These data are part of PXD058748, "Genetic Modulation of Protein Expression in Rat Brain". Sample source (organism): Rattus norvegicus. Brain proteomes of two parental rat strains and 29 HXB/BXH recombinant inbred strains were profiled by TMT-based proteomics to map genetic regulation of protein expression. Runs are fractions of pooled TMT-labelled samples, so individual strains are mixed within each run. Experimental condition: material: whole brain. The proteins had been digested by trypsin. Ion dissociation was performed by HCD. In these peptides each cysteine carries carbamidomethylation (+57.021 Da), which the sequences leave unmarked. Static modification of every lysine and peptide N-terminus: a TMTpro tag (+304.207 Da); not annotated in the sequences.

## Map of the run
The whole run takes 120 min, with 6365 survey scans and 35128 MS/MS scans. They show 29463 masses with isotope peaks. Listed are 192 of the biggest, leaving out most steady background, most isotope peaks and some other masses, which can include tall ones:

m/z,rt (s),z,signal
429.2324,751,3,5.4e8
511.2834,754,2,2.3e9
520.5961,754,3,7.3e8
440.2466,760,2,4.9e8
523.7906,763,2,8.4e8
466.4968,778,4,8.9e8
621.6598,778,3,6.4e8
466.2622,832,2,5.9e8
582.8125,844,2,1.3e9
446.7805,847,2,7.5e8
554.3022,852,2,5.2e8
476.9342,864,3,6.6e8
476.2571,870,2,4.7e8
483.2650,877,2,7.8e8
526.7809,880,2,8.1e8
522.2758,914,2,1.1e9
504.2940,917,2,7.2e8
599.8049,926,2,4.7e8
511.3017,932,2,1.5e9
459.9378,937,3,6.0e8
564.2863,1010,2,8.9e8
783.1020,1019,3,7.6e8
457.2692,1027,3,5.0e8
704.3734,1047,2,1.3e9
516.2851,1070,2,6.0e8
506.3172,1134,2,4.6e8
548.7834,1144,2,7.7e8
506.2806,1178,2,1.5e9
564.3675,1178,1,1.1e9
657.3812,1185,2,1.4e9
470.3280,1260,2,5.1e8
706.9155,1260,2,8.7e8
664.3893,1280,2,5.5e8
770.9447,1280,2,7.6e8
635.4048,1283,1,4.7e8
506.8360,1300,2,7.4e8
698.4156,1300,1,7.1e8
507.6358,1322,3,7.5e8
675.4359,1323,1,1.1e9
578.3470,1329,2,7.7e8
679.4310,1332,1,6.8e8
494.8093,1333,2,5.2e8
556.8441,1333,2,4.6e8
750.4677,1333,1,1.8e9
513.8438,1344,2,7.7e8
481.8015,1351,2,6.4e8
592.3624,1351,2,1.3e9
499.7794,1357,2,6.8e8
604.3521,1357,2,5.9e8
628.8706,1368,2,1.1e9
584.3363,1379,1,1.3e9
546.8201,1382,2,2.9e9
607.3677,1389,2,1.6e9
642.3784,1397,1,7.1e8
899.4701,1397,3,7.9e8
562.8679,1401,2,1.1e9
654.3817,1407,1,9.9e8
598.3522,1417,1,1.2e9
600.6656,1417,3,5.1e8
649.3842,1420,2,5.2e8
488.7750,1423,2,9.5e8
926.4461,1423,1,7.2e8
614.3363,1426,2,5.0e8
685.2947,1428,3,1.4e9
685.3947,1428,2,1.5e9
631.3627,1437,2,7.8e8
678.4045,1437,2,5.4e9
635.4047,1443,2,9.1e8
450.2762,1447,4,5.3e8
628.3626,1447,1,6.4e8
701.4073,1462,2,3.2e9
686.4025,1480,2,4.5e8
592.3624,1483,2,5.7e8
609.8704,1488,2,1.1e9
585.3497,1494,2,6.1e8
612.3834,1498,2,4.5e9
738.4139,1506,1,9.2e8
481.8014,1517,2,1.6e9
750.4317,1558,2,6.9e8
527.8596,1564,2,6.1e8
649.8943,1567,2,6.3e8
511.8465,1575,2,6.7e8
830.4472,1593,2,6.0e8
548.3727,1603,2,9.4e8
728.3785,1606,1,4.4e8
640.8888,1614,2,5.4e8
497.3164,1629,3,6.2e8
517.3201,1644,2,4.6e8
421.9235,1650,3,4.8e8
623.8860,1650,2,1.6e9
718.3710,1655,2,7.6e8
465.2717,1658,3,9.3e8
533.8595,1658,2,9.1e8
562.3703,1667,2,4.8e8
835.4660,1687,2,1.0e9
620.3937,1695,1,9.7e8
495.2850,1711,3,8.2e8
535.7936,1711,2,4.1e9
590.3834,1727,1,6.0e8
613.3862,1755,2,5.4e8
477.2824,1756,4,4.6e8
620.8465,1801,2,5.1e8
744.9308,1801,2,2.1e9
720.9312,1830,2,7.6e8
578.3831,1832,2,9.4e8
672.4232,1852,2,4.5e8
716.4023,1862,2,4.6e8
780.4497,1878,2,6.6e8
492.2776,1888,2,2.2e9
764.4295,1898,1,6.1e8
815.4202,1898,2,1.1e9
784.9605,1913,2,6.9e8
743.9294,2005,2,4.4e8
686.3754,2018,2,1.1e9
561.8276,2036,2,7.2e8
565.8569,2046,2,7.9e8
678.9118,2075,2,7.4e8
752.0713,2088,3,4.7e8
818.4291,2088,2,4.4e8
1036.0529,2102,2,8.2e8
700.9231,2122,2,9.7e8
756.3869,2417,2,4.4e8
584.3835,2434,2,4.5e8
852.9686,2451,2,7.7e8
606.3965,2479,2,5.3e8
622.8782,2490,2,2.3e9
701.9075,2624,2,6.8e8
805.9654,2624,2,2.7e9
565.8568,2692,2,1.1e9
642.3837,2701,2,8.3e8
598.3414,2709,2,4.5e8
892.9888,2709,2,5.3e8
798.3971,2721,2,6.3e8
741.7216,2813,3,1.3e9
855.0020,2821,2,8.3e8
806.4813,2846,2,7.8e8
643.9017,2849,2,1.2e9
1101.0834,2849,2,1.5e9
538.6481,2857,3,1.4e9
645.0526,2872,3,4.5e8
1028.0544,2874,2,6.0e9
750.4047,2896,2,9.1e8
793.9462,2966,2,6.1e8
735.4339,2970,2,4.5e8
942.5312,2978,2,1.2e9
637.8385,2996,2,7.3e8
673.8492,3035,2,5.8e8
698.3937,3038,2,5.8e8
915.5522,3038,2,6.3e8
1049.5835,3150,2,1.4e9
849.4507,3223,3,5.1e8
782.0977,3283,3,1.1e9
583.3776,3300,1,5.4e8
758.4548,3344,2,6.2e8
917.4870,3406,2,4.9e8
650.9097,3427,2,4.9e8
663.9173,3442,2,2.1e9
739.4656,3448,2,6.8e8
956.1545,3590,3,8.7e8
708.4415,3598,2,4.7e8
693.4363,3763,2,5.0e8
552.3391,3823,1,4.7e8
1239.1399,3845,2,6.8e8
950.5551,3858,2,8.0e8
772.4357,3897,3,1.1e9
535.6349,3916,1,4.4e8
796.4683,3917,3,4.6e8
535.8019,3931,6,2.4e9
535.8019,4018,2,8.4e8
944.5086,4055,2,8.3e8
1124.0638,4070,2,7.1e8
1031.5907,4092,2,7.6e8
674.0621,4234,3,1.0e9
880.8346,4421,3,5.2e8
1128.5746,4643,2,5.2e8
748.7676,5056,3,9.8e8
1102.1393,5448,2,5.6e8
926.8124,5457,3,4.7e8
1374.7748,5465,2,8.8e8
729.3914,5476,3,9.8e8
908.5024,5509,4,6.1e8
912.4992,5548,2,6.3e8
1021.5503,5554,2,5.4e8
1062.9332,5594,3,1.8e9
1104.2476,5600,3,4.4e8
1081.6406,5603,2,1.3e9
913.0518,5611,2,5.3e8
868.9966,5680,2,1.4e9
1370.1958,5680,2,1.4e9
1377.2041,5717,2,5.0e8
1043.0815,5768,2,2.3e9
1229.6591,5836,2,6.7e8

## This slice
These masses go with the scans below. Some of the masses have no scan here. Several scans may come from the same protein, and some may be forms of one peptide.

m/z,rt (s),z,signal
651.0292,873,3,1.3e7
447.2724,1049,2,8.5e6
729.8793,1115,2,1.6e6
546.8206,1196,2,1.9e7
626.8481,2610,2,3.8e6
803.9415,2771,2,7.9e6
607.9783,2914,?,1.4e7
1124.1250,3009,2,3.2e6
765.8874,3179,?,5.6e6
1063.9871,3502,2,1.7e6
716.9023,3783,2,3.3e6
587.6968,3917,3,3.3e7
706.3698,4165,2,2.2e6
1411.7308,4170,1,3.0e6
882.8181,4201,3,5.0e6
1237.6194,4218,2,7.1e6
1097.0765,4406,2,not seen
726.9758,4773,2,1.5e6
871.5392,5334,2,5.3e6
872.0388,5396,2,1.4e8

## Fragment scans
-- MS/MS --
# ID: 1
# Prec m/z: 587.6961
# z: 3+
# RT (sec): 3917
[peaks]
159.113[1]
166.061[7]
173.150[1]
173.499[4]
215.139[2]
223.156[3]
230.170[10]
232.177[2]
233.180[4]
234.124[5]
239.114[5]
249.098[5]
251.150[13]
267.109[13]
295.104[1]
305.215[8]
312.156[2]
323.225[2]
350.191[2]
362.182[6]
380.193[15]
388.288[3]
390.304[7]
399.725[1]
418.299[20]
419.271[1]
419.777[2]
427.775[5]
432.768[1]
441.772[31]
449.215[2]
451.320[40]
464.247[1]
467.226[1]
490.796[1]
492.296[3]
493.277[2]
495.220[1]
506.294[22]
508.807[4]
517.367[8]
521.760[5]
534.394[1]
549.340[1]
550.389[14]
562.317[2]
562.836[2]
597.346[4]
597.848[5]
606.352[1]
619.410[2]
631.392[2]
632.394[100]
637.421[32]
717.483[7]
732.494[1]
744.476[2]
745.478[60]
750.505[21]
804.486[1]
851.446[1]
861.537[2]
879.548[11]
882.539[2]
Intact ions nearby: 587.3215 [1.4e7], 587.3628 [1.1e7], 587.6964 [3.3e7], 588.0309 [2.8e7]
Peptide: IVDIHELSVK
ID confidence: 99%
Not ruled out: none found
Protein: Son of sevenless homolog 1 (Drosophila) (Sos1, A6H9Q3)
Peaks accounted for:
- 451.320: y1
- 550.389: y2
- 637.421: y3
- 750.505: y4
- 879.548: y5
- 508.807: y6^2
- 418.299: b1
- 517.367: b2
- 632.394: b3
- 745.478: b4
- 882.539: b5
- 441.772: b5^2
- 506.294: b6^2
- 562.836: b7^2
- 606.352: b8^2
- 619.410: y3-H2O
- 732.494: y4-H2O
- 861.537: y5-H2O
- 432.768: b5-H2O^2
- 597.346: b8-H2O^2
- 390.304: a1
- 717.483: a4
- 223.156: int(IH-CO)
- 239.114: int(HE-CO)
- 249.098: int(HE-H2O)
- 251.150: int(IH)
- 267.109: int(HE)
- 362.182: int(IHE-H2O)
- 380.193: int(IHE)
- 467.226: int(HELS)
- 493.277: int(IHEL)
- 495.220: int(DIHE)
- 305.215: cleaved tag

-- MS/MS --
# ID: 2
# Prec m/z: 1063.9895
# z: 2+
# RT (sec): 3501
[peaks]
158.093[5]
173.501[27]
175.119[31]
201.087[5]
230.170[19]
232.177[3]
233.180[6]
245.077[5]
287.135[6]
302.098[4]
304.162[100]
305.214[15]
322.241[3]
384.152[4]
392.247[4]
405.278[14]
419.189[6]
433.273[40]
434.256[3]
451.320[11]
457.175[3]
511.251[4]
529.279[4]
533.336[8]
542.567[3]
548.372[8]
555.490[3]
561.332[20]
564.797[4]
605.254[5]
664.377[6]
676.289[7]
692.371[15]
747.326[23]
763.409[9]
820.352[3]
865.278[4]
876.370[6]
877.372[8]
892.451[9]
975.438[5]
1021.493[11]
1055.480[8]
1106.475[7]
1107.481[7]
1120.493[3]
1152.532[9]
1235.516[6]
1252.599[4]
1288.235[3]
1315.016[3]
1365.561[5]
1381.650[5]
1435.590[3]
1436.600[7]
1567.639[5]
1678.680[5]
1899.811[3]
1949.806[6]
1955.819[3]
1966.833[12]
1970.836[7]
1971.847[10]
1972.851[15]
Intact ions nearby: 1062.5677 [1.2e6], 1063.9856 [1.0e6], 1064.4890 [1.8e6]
Peptide: QQMAEEMVEAAGEDER
ID confidence: 99%
Not ruled out: none found
Protein: Splicing factor 3B subunit 3 (Sf3b3, E9PT66)
Peaks accounted for:
- 175.119: y1
- 304.162: y2
- 419.189: y3
- 605.254: y5
- 676.289: y6
- 747.326: y7
- 876.370: y8
- 975.438: y9
- 1106.475: y10
- 1235.516: y11
- 1435.590: y13
- 433.273: b1
- 561.332: b2
- 692.371: b3
- 763.409: b4
- 892.451: b5
- 1021.493: b6
- 1152.532: b7
- 158.093: y1-NH3
- 287.135: y2-NH3
- 405.278: a1
- 533.336: a2
- 664.377: a3
- 1055.480: prec-NH3^2
- 201.087: int(AE)
- 245.077: int(ED)
- 302.098: int(GED)
- 305.214: cleaved tag
- 1107.481: y10+i

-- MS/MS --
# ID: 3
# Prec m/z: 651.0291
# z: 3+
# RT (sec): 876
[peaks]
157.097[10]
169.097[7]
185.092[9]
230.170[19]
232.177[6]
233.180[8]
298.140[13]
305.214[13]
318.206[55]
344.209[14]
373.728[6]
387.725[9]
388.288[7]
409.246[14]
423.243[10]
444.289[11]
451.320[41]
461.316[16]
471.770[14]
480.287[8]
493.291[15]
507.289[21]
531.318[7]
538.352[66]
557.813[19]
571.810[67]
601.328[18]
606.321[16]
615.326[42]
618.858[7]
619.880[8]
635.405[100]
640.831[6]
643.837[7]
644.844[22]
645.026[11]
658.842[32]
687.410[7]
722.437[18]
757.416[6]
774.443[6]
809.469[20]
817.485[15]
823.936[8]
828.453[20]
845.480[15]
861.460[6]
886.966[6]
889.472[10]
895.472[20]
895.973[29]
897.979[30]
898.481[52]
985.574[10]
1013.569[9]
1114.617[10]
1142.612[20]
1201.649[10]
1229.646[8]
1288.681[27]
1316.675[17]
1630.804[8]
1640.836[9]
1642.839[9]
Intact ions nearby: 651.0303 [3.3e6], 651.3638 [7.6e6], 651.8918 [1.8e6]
Peptide: RPESAPAESSPSK
ID confidence: 99%
Not ruled out: none found
Protein: Son of sevenless homolog 1 (Drosophila) (Sos1, A6H9Q3)
Peaks accounted for:
- 451.320: y1
- 538.352: y2
- 635.405: y3
- 318.206: y3^2
- 722.437: y4
- 809.469: y5
- 461.316: b1
- 687.410: b3
- 344.209: b3^2
- 774.443: b4
- 387.725: b4^2
- 845.480: b5
- 423.243: b5^2
- 471.770: b6^2
- 1013.569: b7
- 507.289: b7^2
- 1142.612: b8
- 571.810: b8^2
- 1229.646: b9
- 615.326: b9^2
- 1316.675: b10
- 658.842: b10^2
- 757.416: b4-NH3
- 828.453: b5-NH3
- 606.321: b9-H2O^2
- 817.485: a5
- 985.574: a7
- 1114.617: a8
- 1201.649: a9
- 1288.681: a10
- 645.026: prec-H2O^3
- 157.097: int(SP-CO)
- 169.097: int(AP)
- 185.092: int(SP)
- 298.140: int(PAE)
- 305.214: cleaved tag

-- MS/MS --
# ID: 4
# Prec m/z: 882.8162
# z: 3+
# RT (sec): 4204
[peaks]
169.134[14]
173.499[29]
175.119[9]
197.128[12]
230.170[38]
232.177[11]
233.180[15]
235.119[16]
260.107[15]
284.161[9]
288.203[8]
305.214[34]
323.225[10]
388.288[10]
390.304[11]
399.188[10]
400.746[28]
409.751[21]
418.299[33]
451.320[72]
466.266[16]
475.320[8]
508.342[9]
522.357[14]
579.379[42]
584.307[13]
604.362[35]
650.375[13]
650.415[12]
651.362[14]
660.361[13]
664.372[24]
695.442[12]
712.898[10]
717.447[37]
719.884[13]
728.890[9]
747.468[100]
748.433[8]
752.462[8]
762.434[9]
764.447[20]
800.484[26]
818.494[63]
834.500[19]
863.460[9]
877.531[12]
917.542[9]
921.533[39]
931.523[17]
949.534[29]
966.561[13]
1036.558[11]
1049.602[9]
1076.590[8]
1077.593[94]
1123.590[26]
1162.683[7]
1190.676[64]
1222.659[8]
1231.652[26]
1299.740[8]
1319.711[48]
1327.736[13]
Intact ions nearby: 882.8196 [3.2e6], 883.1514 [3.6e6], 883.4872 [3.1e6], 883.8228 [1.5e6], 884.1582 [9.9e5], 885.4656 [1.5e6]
Peptide: LGELTMQLHPVSDSSPAGAK
ID confidence: 99%
Not ruled out: none found
Protein: BPTF-associated chromatin complex component 1 (Rnasek, A0A8I5ZM61)
Peaks accounted for:
- 451.320: y1
- 522.357: y2
- 579.379: y3
- 650.415: y4
- 747.468: y5
- 834.500: y6
- 921.533: y7
- 1036.558: y8
- 1123.590: y9
- 1222.659: y10
- 1319.711: y11
- 660.361: y11^2
- 728.890: y12^2
- 418.299: b1
- 475.320: b2
- 604.362: b3
- 717.447: b4
- 818.494: b5
- 949.534: b6
- 1077.593: b7
- 1190.676: b8
- 1327.736: b9
- 664.372: b9^2
- 712.898: b10^2
- 762.434: b11^2
- 863.460: b13^2
- 719.884: y12-H2O^2
- 800.484: b5-H2O
- 931.523: b6-H2O
- 390.304: a1
- 1049.602: a7
- 1162.683: a8
- 1299.740: a9
- 169.134: int(PV-CO)
- 197.128: int(PV)
- 235.119: int(HP)
- 260.107: int(MQ)
- 284.161: int(PVS)
- 399.188: int(PVSD)
- 305.214: cleaved tag

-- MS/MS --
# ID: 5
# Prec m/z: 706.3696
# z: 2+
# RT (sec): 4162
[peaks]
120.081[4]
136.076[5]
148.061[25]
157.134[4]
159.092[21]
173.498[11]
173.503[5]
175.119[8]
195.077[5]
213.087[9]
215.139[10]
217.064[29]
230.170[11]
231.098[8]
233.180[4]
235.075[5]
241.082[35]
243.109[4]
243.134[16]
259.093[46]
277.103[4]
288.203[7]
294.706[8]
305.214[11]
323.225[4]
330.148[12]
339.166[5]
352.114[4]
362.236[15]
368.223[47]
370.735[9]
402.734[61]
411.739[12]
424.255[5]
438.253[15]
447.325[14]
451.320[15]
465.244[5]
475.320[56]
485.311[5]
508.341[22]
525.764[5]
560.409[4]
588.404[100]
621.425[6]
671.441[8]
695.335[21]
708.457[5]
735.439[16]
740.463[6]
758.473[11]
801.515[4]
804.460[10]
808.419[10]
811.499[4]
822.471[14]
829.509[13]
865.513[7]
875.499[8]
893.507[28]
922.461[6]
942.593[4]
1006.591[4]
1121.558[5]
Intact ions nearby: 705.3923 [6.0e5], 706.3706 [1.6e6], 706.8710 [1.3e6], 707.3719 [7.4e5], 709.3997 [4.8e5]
Peptide: GILM(ox)SALEEE
ID confidence: 99%
Not ruled out: none found
Protein: Phosphatidate cytidylyltransferase 2 (Cds2, Q91XU8)
Peaks accounted for:
- 148.061: y1
- 277.103: y2
- 362.236: b1
- 475.320: b2
- 588.404: b3
- 735.439: b4
- 822.471: b5
- 893.507: b6
- 1006.591: b7
- 259.093: y2-H2O
- 671.441: b4-CH4SO
- 758.473: b5-CH4SO
- 804.460: b5-H2O
- 829.509: b6-CH4SO
- 875.499: b6-H2O
- 942.593: b7-CH4SO
- 447.325: a2
- 560.409: a3
- 865.513: a6
- 305.214: cleaved tag

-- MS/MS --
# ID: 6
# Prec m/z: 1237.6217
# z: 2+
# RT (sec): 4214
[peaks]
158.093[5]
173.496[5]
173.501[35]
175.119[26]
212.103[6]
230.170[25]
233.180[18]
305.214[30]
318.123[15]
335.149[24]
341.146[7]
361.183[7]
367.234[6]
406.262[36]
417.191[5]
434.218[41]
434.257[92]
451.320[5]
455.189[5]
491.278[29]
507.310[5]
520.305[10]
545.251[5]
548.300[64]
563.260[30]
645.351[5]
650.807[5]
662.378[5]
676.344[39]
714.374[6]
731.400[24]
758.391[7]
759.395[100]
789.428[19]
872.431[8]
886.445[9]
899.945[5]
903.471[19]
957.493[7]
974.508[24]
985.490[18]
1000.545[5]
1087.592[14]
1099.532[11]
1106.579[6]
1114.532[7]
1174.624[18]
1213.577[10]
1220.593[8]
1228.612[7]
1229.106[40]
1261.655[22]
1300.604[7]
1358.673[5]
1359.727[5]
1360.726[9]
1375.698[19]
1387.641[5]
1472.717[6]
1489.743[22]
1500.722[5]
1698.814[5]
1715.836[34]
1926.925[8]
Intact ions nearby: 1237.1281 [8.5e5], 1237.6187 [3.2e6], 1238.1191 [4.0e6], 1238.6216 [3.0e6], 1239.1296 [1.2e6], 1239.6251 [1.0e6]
Peptide: EGGPNPENNSSLANILEVCR
ID confidence: 99%
Not ruled out: none found
Protein: Translational activator of cytochrome c oxidase 1 (Taco1, B2RYT9)
Peaks accounted for:
- 175.119: y1
- 335.149: y2
- 434.218: y3
- 563.260: y4
- 676.344: y5
- 789.428: y6
- 903.471: y7
- 974.508: y8
- 1087.592: y9
- 1174.624: y10
- 1261.655: y11
- 1375.698: y12
- 1489.743: y13
- 1715.836: y15
- 1926.925: y17
- 434.257: b1
- 491.278: b2
- 548.300: b3
- 645.351: b4
- 759.395: b5
- 985.490: b7
- 1099.532: b8
- 1213.577: b9
- 1300.604: b10
- 1387.641: b11
- 1500.722: b12
- 158.093: y1-NH3
- 318.123: y2-NH3
- 417.191: y3-NH3
- 545.251: y4-H2O
- 886.445: y7-NH3
- 1358.673: y12-NH3
- 1472.717: y13-NH3
- 1698.814: y15-NH3
- 406.262: a1
- 520.305: a3
- 731.400: a5
- 957.493: a7
- 1228.612: prec-H2O^2
- 1229.106: prec-NH3^2
- 212.103: int(PN)
- 341.146: int(NPE)
- 455.189: int(NPEN)
- 305.214: cleaved tag

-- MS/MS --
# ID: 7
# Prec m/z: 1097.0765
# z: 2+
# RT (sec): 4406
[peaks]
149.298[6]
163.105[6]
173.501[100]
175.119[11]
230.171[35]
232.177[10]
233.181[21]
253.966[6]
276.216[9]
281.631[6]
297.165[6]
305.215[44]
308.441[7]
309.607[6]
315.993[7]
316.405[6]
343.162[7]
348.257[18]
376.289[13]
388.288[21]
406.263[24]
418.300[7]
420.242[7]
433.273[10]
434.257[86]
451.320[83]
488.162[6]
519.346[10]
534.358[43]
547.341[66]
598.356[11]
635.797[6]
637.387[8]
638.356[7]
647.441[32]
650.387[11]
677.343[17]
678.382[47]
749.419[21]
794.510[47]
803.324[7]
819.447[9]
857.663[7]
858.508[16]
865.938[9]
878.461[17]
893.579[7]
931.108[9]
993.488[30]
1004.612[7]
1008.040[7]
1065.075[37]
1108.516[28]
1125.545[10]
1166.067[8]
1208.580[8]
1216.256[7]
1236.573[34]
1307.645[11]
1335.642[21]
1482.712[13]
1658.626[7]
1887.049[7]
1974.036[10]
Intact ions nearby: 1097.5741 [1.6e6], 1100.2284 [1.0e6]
Peptide: EIMAEDDQVFLM(ox)K
ID confidence: 99%
Not ruled out: none found
Protein: Cytoplasmic dynein 1 light intermediate chain 1 (Dync1li1, Q9QXU8)
Peaks accounted for:
- 451.320: y1
- 598.356: y2
- 858.508: y4
- 434.257: b1
- 547.341: b2
- 678.382: b3
- 749.419: b4
- 878.461: b5
- 993.488: b6
- 1108.516: b7
- 1236.573: b8
- 1335.642: b9
- 1482.712: b10
- 534.358: y2-CH4SO
- 647.441: y3-CH4SO
- 794.510: y4-CH4SO
- 893.579: y5-CH4SO
- 406.263: a1
- 519.346: a2
- 650.387: a3
- 1208.580: a8
- 1307.645: a9
- 1065.075: prec-CH4SO^2
- 343.162: int(DQV)
- 488.162: int(EDDQ)
- 305.215: cleaved tag

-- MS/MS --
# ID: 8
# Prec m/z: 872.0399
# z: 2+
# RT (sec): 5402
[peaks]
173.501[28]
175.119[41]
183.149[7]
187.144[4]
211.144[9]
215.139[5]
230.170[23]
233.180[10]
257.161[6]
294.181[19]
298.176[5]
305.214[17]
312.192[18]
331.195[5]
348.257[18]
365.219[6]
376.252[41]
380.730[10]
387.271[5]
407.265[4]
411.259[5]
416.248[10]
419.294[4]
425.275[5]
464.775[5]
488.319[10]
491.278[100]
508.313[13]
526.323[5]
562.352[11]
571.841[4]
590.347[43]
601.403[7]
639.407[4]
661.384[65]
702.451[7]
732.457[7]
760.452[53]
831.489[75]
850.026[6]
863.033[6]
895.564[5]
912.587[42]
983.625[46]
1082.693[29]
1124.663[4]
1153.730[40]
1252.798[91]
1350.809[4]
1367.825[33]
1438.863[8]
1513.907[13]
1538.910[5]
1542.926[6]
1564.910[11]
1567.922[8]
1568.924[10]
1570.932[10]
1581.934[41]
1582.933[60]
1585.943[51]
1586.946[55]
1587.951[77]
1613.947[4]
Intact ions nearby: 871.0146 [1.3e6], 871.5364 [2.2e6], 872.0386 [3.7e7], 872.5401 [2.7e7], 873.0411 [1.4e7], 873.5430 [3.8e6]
Peptide: ADVAVAPLTITLVR
ID confidence: 99%
Not ruled out: none found
Protein: Glutamate receptor 1 (Gria1, P19490)
Peaks accounted for:
- 175.119: y1
- 387.271: y3
- 488.319: y4
- 601.403: y5
- 702.451: y6
- 912.587: y8
- 983.625: y9
- 1082.693: y10
- 1153.730: y11
- 1252.798: y12
- 1367.825: y13
- 376.252: b1
- 491.278: b2
- 590.347: b3
- 661.384: b4
- 760.452: b5
- 831.489: b6
- 257.161: y2-NH3
- 895.564: y8-NH3
- 1350.809: y13-NH3
- 1124.663: b9-H2O
- 348.257: a1
- 562.352: a3
- 732.457: a5
- 863.033: prec-H2O^2
- 183.149: int(PL-CO)
- 187.144: int(LT-CO)
- 211.144: int(PL)
- 215.139: int(LT)
- 294.181: int(PLT-H2O)
- 312.192: int(PLT)
- 425.275: int(PLTI)
- 526.323: int(PLTIT)
- 639.407: int(PLTITL)
- 305.214: cleaved tag

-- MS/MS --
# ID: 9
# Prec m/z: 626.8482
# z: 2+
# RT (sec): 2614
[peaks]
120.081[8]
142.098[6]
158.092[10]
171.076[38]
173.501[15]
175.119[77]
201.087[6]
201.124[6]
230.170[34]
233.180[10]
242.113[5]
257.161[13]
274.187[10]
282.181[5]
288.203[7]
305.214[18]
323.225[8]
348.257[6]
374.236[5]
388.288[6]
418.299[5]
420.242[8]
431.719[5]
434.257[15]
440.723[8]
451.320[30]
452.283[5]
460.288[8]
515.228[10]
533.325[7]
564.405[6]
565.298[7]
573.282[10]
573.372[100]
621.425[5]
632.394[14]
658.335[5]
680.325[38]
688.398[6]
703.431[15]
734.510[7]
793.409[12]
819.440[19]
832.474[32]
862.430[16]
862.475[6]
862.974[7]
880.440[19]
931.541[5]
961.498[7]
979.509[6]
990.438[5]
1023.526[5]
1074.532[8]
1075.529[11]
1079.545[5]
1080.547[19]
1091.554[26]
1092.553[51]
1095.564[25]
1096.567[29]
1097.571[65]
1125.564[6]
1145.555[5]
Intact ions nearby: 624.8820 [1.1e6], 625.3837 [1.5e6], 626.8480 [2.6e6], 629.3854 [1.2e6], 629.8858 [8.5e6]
Peptide: EMDLSVVR
ID confidence: 99%
Not ruled out: none found
Protein: Nuclear factor NF-kappa-B p105 subunit (Nfkb1, Q63369)
Peaks accounted for:
- 175.119: y1
- 274.187: y2
- 460.288: y4
- 573.372: y5
- 688.398: y6
- 819.440: y7
- 434.257: b1
- 565.298: b2
- 680.325: b3
- 793.409: b4
- 880.440: b5
- 979.509: b6
- 158.092: y1-NH3
- 257.161: y2-NH3
- 862.430: b5-H2O
- 961.498: b6-H2O
- 305.214: cleaved tag

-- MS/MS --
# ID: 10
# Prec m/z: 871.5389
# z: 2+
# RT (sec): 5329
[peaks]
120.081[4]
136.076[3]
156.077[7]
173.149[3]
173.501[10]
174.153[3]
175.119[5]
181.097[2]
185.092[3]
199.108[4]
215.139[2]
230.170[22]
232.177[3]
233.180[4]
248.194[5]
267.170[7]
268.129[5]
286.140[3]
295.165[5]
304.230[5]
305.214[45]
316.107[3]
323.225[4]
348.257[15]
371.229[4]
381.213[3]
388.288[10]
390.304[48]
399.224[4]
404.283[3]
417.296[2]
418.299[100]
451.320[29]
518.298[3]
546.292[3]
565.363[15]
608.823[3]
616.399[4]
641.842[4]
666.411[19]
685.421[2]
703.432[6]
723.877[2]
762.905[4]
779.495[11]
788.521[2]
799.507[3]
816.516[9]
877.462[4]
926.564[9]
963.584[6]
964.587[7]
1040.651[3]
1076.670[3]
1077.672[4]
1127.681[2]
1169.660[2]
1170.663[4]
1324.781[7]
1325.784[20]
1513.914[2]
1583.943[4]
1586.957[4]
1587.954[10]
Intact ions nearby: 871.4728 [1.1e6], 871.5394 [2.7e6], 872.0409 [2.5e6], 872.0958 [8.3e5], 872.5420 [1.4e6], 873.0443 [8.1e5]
Peptide: IFTLPSVTAGK
ID confidence: 95%
Not ruled out: none found
Protein: Adhesion G protein-coupled receptor G3 (Adgrg3, A0A0G2JSN6)
Peaks accounted for:
- 451.320: y1
- 1076.670: y8
- 1324.781: y10
- 418.299: b1
- 565.363: b2
- 666.411: b3
- 779.495: b4
- 963.584: b6
- 390.304: a1
- 185.092: int(PS)
- 215.139: int(TL)
- 399.224: int(TLPS)
- 120.081: imm F
- 305.214: cleaved tag
- 964.587: b6+i
- 1077.672: y8+i

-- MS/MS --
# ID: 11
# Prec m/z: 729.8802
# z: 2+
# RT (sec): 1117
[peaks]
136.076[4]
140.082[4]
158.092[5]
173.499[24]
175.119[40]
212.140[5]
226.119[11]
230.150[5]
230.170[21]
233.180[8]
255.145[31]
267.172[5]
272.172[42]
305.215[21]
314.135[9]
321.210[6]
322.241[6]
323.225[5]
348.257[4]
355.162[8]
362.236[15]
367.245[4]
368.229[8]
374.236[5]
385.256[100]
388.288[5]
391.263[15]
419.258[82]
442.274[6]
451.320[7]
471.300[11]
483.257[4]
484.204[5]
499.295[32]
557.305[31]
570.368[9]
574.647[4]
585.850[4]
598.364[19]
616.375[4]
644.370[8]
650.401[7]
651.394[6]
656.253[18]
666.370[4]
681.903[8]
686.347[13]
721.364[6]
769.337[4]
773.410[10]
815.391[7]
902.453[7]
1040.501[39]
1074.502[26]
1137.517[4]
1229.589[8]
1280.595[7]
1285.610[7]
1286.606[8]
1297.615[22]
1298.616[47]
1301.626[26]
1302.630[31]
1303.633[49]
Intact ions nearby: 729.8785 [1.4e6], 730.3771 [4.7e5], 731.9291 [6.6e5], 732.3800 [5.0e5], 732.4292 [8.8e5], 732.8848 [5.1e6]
Peptide: NPQEEGDIPR
ID confidence: 99%
Not ruled out: none found
Protein: Protein phosphatase 1, regulatory subunit 3F (Ppp1r3f, A0A8I6AHW4)
Peaks accounted for:
- 175.119: y1
- 272.172: y2
- 385.256: y3
- 557.305: y5
- 686.347: y6
- 815.391: y7
- 1040.501: y9
- 419.258: b1
- 644.370: b3
- 773.410: b4
- 902.453: b5
- 1074.502: b7
- 158.092: y1-NH3
- 255.145: y2-NH3
- 367.245: y3-H2O
- 368.229: y3-NH3
- 483.257: y4-NH3
- 391.263: a1
- 616.375: a3
- 721.364: prec-NH3^2
- 226.119: int(PQ)
- 355.162: int(PQE)
- 484.204: int(PQEE)
- 656.253: int(PQEEGD)
- 305.215: cleaved tag

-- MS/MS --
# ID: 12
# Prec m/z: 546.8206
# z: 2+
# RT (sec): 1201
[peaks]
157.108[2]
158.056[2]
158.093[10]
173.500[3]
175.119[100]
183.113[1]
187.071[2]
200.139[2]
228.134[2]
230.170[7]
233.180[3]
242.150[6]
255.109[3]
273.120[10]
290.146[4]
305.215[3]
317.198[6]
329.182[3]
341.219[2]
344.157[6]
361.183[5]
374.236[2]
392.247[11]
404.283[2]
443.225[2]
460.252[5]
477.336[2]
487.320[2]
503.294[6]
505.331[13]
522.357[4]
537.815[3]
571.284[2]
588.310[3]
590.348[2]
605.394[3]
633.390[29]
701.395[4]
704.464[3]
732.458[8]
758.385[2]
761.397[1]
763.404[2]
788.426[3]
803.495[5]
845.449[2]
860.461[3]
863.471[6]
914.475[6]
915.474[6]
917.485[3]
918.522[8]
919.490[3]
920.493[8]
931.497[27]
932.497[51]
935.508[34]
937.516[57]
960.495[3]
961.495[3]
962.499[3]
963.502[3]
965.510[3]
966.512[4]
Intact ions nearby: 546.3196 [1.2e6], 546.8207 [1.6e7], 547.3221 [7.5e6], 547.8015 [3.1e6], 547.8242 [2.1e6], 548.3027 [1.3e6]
Peptide: SLQVADR
ID confidence: 99%
Not ruled out: none found
Protein: Palmitoyl-protein thioesterase ABHD10, mitochondrial (Abhd10, Q5I0K5)
Peaks accounted for:
- 175.119: y1
- 290.146: y2
- 361.183: y3
- 460.252: y4
- 588.310: y5
- 701.395: y6
- 392.247: b1
- 505.331: b2
- 633.390: b3
- 732.458: b4
- 803.495: b5
- 918.522: b6
- 157.108: y1-H2O
- 158.093: y1-NH3
- 273.120: y2-NH3
- 344.157: y3-NH3
- 443.225: y4-NH3
- 571.284: y5-NH3
- 487.320: b2-H2O
- 477.336: a2
- 605.394: a3
- 704.464: a4
- 537.815: prec-H2O^2
- 187.071: int(AD)
- 200.139: int(QV-CO)
- 228.134: int(QV)
- 242.150: int(LQ)
- 341.219: int(LQV)
- 305.215: cleaved tag

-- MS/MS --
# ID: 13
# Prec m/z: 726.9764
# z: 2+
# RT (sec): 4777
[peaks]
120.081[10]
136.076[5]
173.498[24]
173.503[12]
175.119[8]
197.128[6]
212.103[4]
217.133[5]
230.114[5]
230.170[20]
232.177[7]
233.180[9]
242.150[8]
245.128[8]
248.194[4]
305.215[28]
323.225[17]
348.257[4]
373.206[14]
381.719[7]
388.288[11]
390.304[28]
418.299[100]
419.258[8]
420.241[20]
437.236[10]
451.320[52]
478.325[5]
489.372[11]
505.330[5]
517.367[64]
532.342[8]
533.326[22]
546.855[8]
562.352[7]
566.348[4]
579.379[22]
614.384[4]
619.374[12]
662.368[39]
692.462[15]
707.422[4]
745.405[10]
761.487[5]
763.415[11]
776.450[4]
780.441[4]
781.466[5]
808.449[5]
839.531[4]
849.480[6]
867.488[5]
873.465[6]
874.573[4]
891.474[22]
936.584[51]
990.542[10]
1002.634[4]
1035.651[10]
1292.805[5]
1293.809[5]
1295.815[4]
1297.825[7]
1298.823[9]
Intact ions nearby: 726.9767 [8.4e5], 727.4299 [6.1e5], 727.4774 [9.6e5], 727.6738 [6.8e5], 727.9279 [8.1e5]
Peptide: LVPFIQK
ID confidence: 50%
Not ruled out: LVPFLQK, probability 50%
The I/L forms fit the peaks equally well.
Protein: Endothelin receptor type B (Ednrb, P21451)
Peaks accounted for, taking the likeliest candidate:
- 451.320: y1
- 579.379: y2
- 692.462: y3
- 839.531: y4
- 936.584: y5
- 1035.651: y6
- 418.299: b1
- 517.367: b2
- 761.487: b4
- 874.573: b5
- 1002.634: b6
- 562.352: y2-NH3
- 390.304: a1
- 489.372: a2
- 197.128: int(VP)
- 217.133: int(PF-CO)
- 242.150: int(IQ)
- 245.128: int(PF)
- 120.081: imm F
- 305.215: cleaved tag

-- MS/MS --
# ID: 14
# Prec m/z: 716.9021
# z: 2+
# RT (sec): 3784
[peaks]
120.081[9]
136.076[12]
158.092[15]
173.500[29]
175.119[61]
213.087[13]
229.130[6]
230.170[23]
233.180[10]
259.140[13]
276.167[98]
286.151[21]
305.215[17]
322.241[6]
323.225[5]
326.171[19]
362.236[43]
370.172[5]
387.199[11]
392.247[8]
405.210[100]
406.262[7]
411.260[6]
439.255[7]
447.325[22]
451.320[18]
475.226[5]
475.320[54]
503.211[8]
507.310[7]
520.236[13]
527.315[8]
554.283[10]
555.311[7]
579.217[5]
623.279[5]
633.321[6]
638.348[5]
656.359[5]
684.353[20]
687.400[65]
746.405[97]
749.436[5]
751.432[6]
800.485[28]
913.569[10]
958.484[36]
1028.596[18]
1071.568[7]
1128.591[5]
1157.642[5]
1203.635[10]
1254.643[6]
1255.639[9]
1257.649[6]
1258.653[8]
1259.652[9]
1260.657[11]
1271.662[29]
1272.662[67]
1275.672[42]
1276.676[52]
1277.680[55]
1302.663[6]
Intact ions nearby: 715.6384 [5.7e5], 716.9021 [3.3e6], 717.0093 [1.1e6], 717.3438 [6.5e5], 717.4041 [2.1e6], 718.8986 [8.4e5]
Peptide: GLPDLIDETR
ID confidence: 99%
Not ruled out: none found
Protein: Vav guanine nucleotide exchange factor 3 (Vav3, F1LWB1)
Peaks accounted for:
- 175.119: y1
- 276.167: y2
- 405.210: y3
- 520.236: y4
- 633.321: y5
- 746.405: y6
- 958.484: y8
- 1071.568: y9
- 362.236: b1
- 475.320: b2
- 687.400: b4
- 800.485: b5
- 913.569: b6
- 1028.596: b7
- 1157.642: b8
- 158.092: y1-NH3
- 259.140: y2-NH3
- 387.199: y3-H2O
- 503.211: y4-NH3
- 447.325: a2
- 213.087: int(PD)
- 326.171: int(LPD)
- 439.255: int(LPDL)
- 554.283: int(PDLID)
- 305.215: cleaved tag

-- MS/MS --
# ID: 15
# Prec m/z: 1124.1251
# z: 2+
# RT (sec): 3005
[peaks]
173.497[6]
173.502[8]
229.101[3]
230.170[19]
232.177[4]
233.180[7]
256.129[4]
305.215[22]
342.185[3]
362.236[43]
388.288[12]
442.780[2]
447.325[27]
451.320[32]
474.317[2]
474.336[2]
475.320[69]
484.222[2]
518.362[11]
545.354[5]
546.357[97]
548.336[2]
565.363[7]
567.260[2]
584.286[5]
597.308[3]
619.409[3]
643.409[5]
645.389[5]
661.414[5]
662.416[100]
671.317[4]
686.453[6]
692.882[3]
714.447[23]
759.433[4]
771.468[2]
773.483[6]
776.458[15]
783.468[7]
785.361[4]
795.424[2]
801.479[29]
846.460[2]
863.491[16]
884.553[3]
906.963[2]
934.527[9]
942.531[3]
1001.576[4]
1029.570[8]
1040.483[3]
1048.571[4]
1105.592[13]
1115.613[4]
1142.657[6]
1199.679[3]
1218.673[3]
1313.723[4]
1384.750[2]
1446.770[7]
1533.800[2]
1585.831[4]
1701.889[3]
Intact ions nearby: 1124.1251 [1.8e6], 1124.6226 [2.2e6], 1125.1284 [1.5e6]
Peptide: GIAPASPMLGNASNPNK
ID confidence: 99%
Not ruled out: none found
Protein: MAP/microtubule affinity-regulating kinase 3 (Mark3, Q8VHF0)
Peaks accounted for:
- 451.320: y1
- 565.363: y2
- 662.416: y3
- 776.458: y4
- 863.491: y5
- 934.527: y6
- 1048.571: y7
- 1105.592: y8
- 1218.673: y9
- 1446.770: y11
- 1533.800: y12
- 1701.889: y14
- 362.236: b1
- 475.320: b2
- 546.357: b3
- 643.409: b4
- 714.447: b5
- 801.479: b6
- 1029.570: b8
- 1142.657: b9
- 1199.679: b10
- 1313.723: b11
- 1384.750: b12
- 1585.831: b14
- 548.336: y2-NH3
- 645.389: y3-NH3
- 759.433: y4-NH3
- 846.460: y5-NH3
- 783.468: b6-H2O
- 447.325: a2
- 518.362: a3
- 686.453: a5
- 773.483: a6
- 1001.576: a8
- 1115.613: prec-NH3^2
- 229.101: int(PM)
- 256.129: int(PAS)
- 342.185: int(PML)
- 484.222: int(PASPM)
- 584.286: int(PMLGNA)
- 597.308: int(PASPML)
- 305.215: cleaved tag

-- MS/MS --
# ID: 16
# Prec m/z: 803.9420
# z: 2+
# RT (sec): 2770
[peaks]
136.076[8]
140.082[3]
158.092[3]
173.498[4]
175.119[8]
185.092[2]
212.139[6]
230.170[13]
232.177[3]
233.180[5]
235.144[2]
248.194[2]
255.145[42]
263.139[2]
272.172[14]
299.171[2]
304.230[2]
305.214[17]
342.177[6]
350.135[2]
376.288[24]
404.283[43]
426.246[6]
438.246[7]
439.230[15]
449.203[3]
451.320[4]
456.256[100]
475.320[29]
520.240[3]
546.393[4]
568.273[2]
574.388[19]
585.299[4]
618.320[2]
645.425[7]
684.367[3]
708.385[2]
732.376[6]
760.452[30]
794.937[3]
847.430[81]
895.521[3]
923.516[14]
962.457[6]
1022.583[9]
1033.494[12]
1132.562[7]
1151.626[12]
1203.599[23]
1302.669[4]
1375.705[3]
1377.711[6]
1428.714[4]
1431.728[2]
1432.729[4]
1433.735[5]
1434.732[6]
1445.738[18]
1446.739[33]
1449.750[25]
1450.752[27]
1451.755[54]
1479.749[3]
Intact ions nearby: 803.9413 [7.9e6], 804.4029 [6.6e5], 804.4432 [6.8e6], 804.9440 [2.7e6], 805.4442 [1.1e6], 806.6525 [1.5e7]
Peptide: VAVADYVEPSPR
ID confidence: 99%
Not ruled out: none found
Protein: Thioredoxin reductase 2, mitochondrial (Txnrd2, Q9Z0J5)
Peaks accounted for:
- 175.119: y1
- 272.172: y2
- 456.256: y4
- 585.299: y5
- 684.367: y6
- 847.430: y7
- 962.457: y8
- 1033.494: y9
- 1132.562: y10
- 1203.599: y11
- 404.283: b1
- 475.320: b2
- 574.388: b3
- 645.425: b4
- 760.452: b5
- 923.516: b6
- 1022.583: b7
- 1151.626: b8
- 158.092: y1-NH3
- 255.145: y2-NH3
- 342.177: y3-NH3
- 438.246: y4-H2O
- 439.230: y4-NH3
- 568.273: y5-NH3
- 376.288: a1
- 546.393: a3
- 895.521: a6
- 794.937: prec-H2O^2
- 185.092: int(PS)
- 235.144: int(YV-CO)
- 263.139: int(YV)
- 350.135: int(ADY)
- 449.203: int(VADY)
- 136.076: imm Y
- 305.214: cleaved tag

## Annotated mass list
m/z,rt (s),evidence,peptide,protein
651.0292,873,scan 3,RPESAPAESSPSK,Sos1
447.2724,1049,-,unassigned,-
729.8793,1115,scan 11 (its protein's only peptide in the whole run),NPQEEGDIPR,Ppp1r3f (rests on one peptide)
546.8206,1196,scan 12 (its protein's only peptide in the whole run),SLQVADR,Abhd10 (rests on one peptide)
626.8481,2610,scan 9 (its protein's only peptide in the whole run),EMDLSVVR,Nfkb1 (rests on one peptide)
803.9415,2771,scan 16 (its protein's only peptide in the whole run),VAVADYVEPSPR,Txnrd2 (rests on one peptide)
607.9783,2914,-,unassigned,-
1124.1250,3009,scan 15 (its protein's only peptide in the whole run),GIAPASPMLGNASNPNK,Mark3 (rests on one peptide)
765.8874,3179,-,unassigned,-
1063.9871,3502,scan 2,QQMAEEMVEAAGEDER,Sf3b3
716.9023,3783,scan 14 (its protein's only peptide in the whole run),GLPDLIDETR,Vav3 (rests on one peptide)
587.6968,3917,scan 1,IVDIHELSVK,Sos1
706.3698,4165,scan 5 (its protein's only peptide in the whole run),GILM(ox)SALEEE,Cds2 (rests on one peptide)
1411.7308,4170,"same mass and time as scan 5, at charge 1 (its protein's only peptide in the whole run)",GILM(ox)SALEEE,Cds2 (rests on one peptide)
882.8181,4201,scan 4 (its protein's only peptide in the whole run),LGELTMQLHPVSDSSPAGAK,Rnasek (rests on one peptide)
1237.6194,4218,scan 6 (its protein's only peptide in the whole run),EGGPNPENNSSLANILEVCR,Taco1 (rests on one peptide)
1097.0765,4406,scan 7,EIMAEDDQVFLM(ox)K,Dync1li1
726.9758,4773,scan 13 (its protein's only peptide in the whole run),LVPFIQK (I or L uncertain),Ednrb (rests on one peptide)
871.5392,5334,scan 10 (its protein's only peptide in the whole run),IFTLPSVTAGK,Adgrg3 (rests on one peptide)
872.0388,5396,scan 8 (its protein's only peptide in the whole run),ADVAVAPLTITLVR,Gria1 (rests on one peptide)

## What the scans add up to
- Scans 1 and 3: 2 peptides of Son of sevenless homolog 1 (Drosophila) (Sos1, A6H9Q3). These scans cover residues 249-258 and 1144-1156 of its 1319 residues.